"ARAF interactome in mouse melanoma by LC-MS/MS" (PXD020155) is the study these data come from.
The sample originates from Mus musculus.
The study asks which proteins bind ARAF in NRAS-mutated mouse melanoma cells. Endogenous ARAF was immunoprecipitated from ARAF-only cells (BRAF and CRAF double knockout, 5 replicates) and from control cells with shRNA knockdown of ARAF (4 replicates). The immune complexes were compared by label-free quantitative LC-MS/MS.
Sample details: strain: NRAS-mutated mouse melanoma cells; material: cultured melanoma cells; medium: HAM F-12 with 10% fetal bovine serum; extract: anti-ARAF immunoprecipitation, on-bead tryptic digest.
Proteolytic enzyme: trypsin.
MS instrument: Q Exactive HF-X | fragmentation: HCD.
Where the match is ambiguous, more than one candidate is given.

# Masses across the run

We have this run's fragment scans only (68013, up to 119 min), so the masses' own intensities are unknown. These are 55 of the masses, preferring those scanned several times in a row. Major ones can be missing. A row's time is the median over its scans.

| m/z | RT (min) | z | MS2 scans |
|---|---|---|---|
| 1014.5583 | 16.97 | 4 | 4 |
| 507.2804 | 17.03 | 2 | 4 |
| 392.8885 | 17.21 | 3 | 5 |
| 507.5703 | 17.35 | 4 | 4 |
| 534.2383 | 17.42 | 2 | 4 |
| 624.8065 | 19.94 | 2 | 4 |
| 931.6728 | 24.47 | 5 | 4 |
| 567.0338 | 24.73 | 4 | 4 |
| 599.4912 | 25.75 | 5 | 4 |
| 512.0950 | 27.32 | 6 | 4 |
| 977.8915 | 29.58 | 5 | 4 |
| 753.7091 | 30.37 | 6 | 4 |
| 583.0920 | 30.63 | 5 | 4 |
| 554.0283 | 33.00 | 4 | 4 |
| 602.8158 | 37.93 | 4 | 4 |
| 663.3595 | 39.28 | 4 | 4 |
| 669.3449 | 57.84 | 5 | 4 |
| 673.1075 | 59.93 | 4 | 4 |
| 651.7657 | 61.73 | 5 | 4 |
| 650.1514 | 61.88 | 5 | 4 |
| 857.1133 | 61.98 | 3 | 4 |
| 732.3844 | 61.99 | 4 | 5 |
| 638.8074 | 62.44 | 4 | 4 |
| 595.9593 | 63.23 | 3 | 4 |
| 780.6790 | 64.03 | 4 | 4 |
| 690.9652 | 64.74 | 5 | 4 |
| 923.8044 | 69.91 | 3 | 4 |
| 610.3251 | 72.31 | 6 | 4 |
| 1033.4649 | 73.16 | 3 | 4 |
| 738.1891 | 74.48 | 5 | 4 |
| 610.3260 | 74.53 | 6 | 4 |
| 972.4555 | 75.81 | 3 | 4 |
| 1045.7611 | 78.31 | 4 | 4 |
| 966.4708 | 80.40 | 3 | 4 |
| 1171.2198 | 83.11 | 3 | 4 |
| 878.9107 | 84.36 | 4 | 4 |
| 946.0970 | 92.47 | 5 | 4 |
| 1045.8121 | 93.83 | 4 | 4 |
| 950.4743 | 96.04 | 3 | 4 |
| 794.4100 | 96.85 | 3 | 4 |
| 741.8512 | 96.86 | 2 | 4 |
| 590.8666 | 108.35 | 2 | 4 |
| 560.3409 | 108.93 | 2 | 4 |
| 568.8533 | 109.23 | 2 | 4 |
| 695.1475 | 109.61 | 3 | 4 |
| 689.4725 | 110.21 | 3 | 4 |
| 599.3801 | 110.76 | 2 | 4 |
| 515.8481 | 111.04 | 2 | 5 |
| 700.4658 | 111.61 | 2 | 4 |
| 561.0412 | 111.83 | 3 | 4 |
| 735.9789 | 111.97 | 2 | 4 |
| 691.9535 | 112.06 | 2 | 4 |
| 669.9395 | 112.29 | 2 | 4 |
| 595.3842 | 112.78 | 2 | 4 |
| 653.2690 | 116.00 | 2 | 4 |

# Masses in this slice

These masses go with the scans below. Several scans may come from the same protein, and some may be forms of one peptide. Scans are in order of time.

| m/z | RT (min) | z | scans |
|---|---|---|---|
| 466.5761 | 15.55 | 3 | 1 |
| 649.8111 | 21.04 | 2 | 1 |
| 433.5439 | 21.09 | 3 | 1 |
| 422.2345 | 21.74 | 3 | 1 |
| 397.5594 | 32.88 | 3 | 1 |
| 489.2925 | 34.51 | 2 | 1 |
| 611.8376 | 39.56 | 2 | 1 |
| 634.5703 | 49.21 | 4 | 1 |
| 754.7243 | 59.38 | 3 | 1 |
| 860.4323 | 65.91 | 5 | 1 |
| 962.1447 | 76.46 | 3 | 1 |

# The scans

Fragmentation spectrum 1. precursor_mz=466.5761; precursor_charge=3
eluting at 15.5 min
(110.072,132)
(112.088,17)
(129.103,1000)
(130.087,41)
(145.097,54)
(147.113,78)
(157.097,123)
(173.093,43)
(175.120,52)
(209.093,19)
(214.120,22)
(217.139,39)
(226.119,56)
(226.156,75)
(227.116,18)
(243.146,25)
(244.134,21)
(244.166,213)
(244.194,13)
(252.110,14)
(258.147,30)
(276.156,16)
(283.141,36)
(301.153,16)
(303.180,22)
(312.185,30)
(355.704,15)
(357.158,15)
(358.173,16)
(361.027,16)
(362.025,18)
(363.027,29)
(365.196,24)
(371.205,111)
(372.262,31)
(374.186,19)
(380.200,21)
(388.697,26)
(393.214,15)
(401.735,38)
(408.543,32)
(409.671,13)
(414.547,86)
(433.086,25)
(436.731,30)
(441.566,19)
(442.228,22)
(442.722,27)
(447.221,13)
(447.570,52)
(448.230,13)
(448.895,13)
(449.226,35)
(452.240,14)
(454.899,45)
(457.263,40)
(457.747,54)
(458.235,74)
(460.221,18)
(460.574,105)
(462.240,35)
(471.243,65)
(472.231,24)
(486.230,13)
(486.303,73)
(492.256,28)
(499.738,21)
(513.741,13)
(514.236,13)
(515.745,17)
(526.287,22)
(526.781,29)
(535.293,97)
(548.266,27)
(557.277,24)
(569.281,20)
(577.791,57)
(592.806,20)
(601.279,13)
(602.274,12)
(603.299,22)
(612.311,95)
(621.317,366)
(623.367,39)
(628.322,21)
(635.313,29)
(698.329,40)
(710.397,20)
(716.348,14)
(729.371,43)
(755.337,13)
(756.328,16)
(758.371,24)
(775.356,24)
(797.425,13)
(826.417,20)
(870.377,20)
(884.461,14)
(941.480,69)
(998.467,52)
Ranked matches:
1) GVGDKGSSSHNKPK, 0.99
Ion assignments:
129.103 a2
621.317 y12^2
244.166 y2
110.072 imm. H
157.097 b2
460.574 precursor-18^3
535.293 y10^2
612.311 y12-18^2
414.547 y12^3
147.113 y1
226.156 y2-18
486.303 y4
941.480 y9
471.243 y9^2
577.791 b12^2
447.570 y13^3
130.087 y1-17
623.367 y5
462.240 y9-18^2
372.262 y3
312.185 y5^2
526.781 y10-17^2
243.146 NK internal
775.356 b9
214.120 b3
526.287 y10-18^2
592.806 y11^2
710.397 y6
301.153 b7^2
358.173 GDKG internal
355.704 y6^2
252.110 HN internal
884.461 y8
513.741 b11^2
797.425 y7

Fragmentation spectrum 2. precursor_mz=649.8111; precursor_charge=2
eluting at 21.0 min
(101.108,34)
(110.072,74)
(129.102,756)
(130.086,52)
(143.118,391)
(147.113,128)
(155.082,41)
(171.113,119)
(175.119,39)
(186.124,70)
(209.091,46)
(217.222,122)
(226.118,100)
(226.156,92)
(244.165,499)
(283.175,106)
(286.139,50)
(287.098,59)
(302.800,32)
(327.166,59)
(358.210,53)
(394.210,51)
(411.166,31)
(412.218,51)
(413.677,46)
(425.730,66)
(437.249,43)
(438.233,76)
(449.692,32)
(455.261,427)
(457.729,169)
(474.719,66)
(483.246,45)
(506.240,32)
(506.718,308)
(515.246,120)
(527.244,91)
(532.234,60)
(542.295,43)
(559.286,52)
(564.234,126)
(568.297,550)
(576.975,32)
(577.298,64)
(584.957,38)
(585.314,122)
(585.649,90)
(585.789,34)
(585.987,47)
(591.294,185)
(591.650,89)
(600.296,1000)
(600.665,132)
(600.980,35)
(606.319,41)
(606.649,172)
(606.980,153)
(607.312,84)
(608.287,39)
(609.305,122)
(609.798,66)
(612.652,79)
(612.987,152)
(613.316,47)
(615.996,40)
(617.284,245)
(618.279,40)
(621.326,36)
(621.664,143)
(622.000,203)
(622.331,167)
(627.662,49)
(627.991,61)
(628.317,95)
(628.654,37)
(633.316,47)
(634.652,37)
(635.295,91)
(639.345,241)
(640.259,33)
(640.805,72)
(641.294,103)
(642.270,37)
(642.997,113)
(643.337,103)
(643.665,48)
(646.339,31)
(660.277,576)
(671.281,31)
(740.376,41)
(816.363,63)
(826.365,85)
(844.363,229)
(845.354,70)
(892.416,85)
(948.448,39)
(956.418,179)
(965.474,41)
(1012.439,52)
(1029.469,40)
Ranked matches:
1) MRDAADPSPPNK, 0.95
Ion assignments:
129.102 y1-18
660.277 b6
455.261 y4
639.345 y6
844.363 b8
147.113 y1
641.294 precursor-17^2
527.244 b5-18
438.233 y4-17
640.805 precursor-18^2
816.363 a8
358.210 y3
130.086 y1-17
413.677 b8-18^2
437.249 y4-18
542.295 y5
642.270 b6-18
101.108 imm. K
506.240 y10^2

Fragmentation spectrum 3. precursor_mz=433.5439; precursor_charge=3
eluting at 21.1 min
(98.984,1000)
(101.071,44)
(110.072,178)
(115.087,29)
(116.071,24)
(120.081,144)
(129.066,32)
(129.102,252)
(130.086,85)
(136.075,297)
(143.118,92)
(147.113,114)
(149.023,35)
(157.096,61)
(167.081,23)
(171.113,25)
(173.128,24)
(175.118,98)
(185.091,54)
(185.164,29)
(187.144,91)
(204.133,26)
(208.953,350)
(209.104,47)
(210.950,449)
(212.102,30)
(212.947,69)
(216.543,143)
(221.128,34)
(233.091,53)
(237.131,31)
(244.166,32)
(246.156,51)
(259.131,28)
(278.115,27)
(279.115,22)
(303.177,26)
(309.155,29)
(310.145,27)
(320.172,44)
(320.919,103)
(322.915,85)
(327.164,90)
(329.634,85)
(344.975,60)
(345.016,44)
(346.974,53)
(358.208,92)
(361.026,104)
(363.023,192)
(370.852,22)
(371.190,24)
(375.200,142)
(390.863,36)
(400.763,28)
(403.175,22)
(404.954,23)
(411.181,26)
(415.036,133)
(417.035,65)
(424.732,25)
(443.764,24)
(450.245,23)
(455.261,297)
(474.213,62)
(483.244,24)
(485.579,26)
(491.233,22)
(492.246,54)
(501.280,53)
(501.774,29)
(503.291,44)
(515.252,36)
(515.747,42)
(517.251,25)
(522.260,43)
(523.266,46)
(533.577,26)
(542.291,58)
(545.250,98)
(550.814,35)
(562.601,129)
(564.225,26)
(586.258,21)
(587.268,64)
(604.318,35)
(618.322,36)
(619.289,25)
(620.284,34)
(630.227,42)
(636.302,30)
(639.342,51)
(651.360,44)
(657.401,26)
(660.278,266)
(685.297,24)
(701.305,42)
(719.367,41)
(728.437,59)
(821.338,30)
The same neutral mass as scan 2, in a different charge state and at about the same time. Shared peaks include scan 2's b6, y1, y3, y4, y5 and y6.
Ranked matches:
1) MRDAADPSPPNK, 0.99
Ion assignments:
455.261 y4
660.278 b6
129.102 y1-18
147.113 y1
545.250 b5
358.208 y3
130.086 y1-17
474.213 b4
542.291 y5
639.342 y6
320.172 y6^2
517.251 a5
403.175 b3
Another precursor seems to contribute: HAQIIAGR (2+, m/z 433.25): y1 175.118, b2 209.104, y3 303.177, b4 450.245, y6 657.401, y7 728.437

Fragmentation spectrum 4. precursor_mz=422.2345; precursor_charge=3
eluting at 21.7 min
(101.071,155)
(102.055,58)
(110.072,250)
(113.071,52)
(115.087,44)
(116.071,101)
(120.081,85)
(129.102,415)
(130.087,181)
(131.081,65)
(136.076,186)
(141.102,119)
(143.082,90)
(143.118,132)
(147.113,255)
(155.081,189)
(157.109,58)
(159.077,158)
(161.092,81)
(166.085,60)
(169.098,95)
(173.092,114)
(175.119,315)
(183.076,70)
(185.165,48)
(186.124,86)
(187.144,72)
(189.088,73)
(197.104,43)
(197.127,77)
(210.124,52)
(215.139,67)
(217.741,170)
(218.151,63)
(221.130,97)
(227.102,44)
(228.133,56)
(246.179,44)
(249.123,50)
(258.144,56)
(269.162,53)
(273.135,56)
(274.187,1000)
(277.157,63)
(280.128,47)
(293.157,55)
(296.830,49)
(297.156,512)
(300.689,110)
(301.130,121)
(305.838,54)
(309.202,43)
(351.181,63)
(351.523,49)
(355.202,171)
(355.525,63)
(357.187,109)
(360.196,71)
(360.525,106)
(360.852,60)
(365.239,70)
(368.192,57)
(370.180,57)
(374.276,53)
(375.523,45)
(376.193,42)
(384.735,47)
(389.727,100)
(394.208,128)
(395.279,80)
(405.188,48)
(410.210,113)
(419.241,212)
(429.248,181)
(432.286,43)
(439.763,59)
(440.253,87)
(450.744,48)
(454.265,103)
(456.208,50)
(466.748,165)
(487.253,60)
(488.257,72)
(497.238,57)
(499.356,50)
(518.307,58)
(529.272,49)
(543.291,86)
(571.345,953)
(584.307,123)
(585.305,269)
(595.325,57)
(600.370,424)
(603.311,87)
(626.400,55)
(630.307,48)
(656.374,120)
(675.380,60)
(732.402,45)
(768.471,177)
Ranked matches:
1) EAPAQPAPEKVK, 0.90
Ion assignments:
600.370 y5
129.102 y1-18
147.113 y1
130.087 y1-17
768.471 y7
101.071 imm. Q
173.092 a2
300.689 y5^2
440.253 y8-17^2
183.076 b2-18
439.763 y8-18^2
102.055 a1
497.238 b5
374.276 y3
384.735 y7^2
280.128 b3-18
246.179 y2

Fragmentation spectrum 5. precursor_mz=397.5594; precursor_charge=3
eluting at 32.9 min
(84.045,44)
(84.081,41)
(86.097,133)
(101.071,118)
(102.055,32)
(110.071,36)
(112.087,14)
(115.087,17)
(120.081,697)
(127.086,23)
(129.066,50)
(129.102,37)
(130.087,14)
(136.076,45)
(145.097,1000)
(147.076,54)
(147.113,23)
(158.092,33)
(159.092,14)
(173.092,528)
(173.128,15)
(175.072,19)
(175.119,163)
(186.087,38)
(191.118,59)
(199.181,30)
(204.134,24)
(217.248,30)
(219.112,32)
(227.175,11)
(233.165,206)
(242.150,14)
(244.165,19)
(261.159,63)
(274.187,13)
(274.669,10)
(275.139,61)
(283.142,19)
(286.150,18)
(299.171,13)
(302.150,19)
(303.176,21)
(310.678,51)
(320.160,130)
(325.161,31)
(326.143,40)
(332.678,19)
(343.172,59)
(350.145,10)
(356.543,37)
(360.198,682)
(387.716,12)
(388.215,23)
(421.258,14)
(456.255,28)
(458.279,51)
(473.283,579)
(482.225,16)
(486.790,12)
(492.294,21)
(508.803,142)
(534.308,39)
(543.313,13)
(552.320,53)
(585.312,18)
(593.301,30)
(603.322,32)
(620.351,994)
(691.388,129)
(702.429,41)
Ranked matches:
1) SSTGRPIAFVR, 0.99
Ion assignments:
120.081 imm. F
175.119 y1
508.803 y9^2
86.097 imm. L/I
147.076 a2
552.320 y10^2
458.279 y8^2
702.429 y6
158.092 y1-17
492.294 y4
175.072 b2
112.087 imm. R-17
421.258 y3
543.313 y10-18^2
274.187 y2
Another precursor seems to contribute: TAFLGQR (2+, m/z 396.72): b2 173.092, y2 303.176, b3 320.160, y3 360.198, y4 473.283, y5 620.351, y6 691.388

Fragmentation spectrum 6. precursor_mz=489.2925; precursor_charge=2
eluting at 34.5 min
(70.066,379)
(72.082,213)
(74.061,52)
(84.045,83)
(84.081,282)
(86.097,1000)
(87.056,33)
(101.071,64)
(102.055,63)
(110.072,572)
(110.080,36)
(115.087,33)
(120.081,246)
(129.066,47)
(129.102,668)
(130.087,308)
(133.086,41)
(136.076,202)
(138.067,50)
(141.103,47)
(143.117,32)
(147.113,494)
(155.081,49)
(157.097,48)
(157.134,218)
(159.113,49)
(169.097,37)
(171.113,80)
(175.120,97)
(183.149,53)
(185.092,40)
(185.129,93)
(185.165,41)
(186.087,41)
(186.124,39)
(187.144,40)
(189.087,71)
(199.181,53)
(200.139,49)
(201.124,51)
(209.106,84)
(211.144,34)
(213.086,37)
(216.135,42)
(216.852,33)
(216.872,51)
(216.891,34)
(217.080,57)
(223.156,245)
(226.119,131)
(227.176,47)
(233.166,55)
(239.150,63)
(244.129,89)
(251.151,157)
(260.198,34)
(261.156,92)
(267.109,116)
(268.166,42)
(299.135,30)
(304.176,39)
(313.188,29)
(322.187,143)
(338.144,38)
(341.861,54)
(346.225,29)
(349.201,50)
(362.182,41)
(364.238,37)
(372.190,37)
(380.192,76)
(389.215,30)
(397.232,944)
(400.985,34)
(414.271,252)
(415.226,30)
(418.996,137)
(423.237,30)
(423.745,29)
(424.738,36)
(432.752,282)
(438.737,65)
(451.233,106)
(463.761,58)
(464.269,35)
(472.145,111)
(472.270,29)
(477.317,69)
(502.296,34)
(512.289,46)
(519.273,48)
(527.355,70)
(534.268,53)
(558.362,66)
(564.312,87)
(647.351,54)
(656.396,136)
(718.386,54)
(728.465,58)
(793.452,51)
Ranked matches:
1) LAHELPGIK, 0.99
Ion assignments:
86.097 imm. L/I
397.232 y7^2
129.102 y1-18
110.072 imm. H
147.113 y1
70.066 imm. P
130.087 y1-17
432.752 y8^2
84.081 imm. K-17
414.271 y4
157.134 a2
322.187 b3
656.396 y6
226.119 b4^2
267.109 HE internal
451.233 b4
185.129 b2
564.312 b5
84.045 imm. E-18
171.113 GI internal
380.192 HEL internal
527.355 y5
102.055 imm. E
718.386 b7
183.149 LP-28 internal
793.452 y7
155.081 PG internal
268.166 LPG internal
362.182 HEL-18 internal
304.176 b3-18
338.144 AHE internal
260.198 y2
211.144 LP internal
143.117 GI-28 internal
423.237 a4
423.745 y8-18^2

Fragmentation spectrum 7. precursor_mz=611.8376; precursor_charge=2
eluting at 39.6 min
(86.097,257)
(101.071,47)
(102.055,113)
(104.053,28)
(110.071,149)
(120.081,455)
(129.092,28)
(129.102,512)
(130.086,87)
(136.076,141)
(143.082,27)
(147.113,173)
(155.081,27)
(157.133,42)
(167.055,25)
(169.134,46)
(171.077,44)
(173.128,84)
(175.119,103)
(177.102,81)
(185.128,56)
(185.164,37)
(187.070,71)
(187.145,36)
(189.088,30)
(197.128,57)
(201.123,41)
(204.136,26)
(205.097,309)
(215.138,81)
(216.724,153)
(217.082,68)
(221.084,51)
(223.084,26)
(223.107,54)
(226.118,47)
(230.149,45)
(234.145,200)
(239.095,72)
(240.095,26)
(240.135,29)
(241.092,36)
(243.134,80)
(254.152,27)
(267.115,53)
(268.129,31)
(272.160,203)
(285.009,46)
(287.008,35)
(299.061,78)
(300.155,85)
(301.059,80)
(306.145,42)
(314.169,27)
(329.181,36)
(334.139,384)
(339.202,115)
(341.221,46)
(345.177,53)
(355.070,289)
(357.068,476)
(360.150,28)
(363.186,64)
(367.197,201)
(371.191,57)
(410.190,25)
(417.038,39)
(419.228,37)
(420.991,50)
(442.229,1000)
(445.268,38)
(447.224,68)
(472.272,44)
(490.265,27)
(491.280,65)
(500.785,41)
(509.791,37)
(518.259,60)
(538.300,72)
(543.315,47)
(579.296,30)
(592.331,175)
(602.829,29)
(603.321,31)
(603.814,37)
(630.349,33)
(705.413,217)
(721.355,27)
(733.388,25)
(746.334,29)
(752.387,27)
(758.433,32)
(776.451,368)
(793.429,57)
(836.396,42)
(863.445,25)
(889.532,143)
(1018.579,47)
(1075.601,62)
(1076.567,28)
Ranked matches:
1) FGELALTKESK, 0.99
Ion assignments:
129.102 y1-18
120.081 imm. F
334.139 b3
776.451 y7
205.097 b2
86.097 imm. L/I
705.413 y6
234.145 y2
592.331 y5
147.113 y1
889.532 y8
102.055 imm. E
130.086 y1-17
300.155 GEL internal
177.102 a2
538.300 y10^2
447.224 b4
491.280 y4
363.186 y3
1075.601 y10
518.259 b5
371.191 GELA internal
345.177 y3-18
1018.579 y9
472.272 LTKE internal
306.145 a3
500.785 y9-18^2
445.268 y8^2
509.791 y9^2
419.228 a4
758.433 y7-18
603.321 precursor-17^2
602.829 precursor-18^2
1076.567 b10
490.265 a5
314.169 ELA internal

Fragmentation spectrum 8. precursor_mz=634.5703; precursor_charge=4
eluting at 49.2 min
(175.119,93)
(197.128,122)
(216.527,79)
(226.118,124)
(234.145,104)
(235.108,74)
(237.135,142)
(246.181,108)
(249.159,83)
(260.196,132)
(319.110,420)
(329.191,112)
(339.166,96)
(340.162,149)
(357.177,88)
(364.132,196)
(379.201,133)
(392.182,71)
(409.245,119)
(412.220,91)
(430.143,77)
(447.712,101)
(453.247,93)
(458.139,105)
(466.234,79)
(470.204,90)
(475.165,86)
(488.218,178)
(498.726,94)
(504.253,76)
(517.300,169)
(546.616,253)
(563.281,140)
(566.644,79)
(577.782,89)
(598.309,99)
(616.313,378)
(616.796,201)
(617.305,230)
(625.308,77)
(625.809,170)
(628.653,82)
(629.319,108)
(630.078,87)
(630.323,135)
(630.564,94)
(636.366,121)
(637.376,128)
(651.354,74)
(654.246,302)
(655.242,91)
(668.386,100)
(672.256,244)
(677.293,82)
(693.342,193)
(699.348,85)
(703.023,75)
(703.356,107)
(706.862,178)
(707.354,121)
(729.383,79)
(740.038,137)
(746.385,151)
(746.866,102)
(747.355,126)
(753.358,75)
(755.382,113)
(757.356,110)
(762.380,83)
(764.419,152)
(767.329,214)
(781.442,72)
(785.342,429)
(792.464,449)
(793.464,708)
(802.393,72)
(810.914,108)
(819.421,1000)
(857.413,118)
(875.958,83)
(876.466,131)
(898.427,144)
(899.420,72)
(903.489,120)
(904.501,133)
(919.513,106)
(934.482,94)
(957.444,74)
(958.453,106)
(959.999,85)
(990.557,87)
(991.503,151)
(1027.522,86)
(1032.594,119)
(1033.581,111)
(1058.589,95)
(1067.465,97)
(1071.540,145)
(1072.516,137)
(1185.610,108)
Ranked matches:
1) HSSDASSLLPQNILSQTSRHNDK, 0.90
Ion assignments:
819.421 y14^2
785.342 b8
654.246 b7-18
546.616 y14^3
672.256 b7
767.329 b8-18
706.862 y12^2
340.162 PQN internal
1071.540 b20-18^2
898.427 b9
1072.516 y9
630.323 precursor-17^4
876.466 y15^2+i
857.413 y7
810.914 y14-17^2
1185.610 y10
453.247 LPQN internal
630.078 precursor-18^4
762.380 y13-17^2
875.958 y15^2

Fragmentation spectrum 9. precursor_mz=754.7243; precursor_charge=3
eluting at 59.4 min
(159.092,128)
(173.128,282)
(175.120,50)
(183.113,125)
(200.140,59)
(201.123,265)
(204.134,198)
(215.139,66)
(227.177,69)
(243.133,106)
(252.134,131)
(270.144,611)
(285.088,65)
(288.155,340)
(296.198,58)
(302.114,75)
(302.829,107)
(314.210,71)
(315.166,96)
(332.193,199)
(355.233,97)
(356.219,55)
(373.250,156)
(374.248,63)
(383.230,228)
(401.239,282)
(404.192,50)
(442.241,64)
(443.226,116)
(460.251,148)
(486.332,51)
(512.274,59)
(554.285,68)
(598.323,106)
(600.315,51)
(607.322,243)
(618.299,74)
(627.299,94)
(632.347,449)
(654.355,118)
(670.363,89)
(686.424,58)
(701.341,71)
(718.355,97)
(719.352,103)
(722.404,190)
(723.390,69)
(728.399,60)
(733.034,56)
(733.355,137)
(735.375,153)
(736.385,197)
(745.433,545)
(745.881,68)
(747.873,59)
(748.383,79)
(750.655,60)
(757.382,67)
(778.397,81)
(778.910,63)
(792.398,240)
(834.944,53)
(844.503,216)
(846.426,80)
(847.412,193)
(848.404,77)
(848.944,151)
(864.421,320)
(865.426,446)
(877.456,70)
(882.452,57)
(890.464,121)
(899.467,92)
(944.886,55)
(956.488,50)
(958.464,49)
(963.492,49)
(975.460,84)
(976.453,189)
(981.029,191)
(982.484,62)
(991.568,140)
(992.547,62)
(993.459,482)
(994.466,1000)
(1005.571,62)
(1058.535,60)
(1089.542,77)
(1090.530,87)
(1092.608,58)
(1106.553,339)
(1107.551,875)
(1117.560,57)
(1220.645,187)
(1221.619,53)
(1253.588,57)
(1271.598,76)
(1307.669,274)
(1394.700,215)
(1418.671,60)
Ranked matches:
1) WDPARLNESTTFVLGSRANK, 0.90
Ion assignments:
745.433 y7
632.347 y6
844.503 y8
332.193 y3
981.029 y18^2
991.568 y9
159.092 imm. W
654.355 y18^3
315.166 y3-17
627.299 b11-18^2
1271.598 b11
302.114 b2
982.484 b8
1418.671 b12
728.399 y7-17
1058.535 b19^2
1092.608 y10
1253.588 b11-18
Another precursor seems to contribute: ISSLLEEQFQQGK (2+, m/z 753.89): b2 201.123, y2 204.134, b3 288.155, b4 401.239, y4 460.251, y5 607.322, y6 735.375, y7 864.421, y8 993.459, y9 1106.553

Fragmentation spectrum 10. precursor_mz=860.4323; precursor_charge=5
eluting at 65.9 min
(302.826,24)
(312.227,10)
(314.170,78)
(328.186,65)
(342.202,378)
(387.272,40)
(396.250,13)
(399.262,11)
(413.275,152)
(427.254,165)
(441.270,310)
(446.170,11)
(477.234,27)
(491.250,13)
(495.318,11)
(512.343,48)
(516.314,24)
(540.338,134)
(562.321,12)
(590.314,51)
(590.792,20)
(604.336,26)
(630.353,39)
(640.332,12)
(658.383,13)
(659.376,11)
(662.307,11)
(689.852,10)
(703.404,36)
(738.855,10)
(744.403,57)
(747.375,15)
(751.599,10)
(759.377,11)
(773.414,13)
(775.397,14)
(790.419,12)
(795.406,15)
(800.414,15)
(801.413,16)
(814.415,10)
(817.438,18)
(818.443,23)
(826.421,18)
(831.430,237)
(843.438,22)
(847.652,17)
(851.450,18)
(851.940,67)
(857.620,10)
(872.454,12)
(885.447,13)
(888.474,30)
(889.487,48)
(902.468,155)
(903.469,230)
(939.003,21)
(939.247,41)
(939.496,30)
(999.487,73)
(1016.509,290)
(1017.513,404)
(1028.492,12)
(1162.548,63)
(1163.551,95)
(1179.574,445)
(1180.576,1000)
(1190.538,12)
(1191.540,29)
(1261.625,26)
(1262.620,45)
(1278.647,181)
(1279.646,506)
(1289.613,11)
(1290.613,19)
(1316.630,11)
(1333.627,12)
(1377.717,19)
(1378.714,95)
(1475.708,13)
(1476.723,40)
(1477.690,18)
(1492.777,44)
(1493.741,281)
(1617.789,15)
Ranked matches: unknown

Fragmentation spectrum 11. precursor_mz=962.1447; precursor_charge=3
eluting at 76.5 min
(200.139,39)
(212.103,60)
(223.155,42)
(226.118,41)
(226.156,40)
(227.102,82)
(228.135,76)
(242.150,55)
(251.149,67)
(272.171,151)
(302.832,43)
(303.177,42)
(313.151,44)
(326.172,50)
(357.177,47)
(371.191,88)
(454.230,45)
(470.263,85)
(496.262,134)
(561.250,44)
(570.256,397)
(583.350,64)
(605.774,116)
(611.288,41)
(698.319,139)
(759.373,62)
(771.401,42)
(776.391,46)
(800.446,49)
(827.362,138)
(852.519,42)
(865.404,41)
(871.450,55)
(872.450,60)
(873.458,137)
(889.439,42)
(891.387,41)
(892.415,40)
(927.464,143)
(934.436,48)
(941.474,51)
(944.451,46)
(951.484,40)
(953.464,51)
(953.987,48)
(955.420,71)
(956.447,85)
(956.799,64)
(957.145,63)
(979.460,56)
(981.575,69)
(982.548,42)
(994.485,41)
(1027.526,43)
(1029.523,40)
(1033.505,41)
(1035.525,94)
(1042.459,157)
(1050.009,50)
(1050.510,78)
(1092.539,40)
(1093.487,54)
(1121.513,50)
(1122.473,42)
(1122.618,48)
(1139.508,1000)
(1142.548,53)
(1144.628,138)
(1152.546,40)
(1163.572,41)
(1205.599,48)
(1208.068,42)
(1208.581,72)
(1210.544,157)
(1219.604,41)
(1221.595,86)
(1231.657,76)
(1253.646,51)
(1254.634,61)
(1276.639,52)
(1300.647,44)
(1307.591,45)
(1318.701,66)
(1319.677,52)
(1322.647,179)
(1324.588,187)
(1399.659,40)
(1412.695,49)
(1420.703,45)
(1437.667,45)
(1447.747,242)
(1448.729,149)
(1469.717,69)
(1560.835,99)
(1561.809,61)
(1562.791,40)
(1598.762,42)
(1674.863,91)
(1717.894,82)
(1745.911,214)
Ranked matches:
1) GAIEVLIREYSSELNAPSQESDSHPR, 0.99
Ion assignments:
1139.508 y10
570.256 y10^2
1447.747 b13
1745.911 b16
1324.588 y12
1042.459 y9
1210.544 y11
272.171 y2
698.319 y6
827.362 y7
1144.628 b10
873.458 b16^2
496.262 y4
605.774 y11^2
1560.835 b14
1674.863 b15
371.191 b4
470.263 b5
956.447 precursor-17^3
1231.657 b11
228.135 LN internal
955.420 y8
981.575 b9
1318.701 b12
583.350 b6
242.150 b3
1142.548 y20-18^2
1121.513 y10-18
357.177 ELN internal
1437.667 y13
313.151 PSQ internal
561.250 y10-18^2
852.519 b8
1122.473 y10-17
1208.068 y21^2
611.288 y5
1029.523 b19^2
200.139 LN-28 internal

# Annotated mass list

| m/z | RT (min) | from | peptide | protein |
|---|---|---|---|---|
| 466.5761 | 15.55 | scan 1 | GVGDKGSSSHNKPK | Cyld |
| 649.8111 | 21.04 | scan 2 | MRDAADPSPPNK | Wac |
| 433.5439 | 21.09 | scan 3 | MRDAADPSPPNK | Wac |
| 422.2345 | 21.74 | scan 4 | EAPAQPAPEKVK | Sf3a2 |
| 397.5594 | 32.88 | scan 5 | SSTGRPIAFVR | Slirp |
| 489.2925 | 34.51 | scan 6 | LAHELPGIK | Dnttip1 |
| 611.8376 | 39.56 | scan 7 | FGELALTKESK | Hadha |
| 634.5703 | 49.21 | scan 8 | HSSDASSLLPQNILSQTSRHNDK | Wac |
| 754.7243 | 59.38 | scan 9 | WDPARLNESTTFVLGSRANK | Dnttip1 |
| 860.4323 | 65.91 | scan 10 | unknown | - |
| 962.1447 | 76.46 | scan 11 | GAIEVLIREYSSELNAPSQESDSHPR | Rbm25 |

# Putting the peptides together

- Scans 2, 3 and 8: 2 peptides of WW domain-containing adapter protein with coiled-coil (Wac, Q924H7). These scans cover residues 46-57 and 208-230 of its 646 residues.
- Scans 6 and 9: 2 peptides of Deoxynucleotidyltransferase terminal-interacting protein 1 (Dnttip1, Q99LB0). These scans cover residues 139-147 and 201-220 of its 328 residues.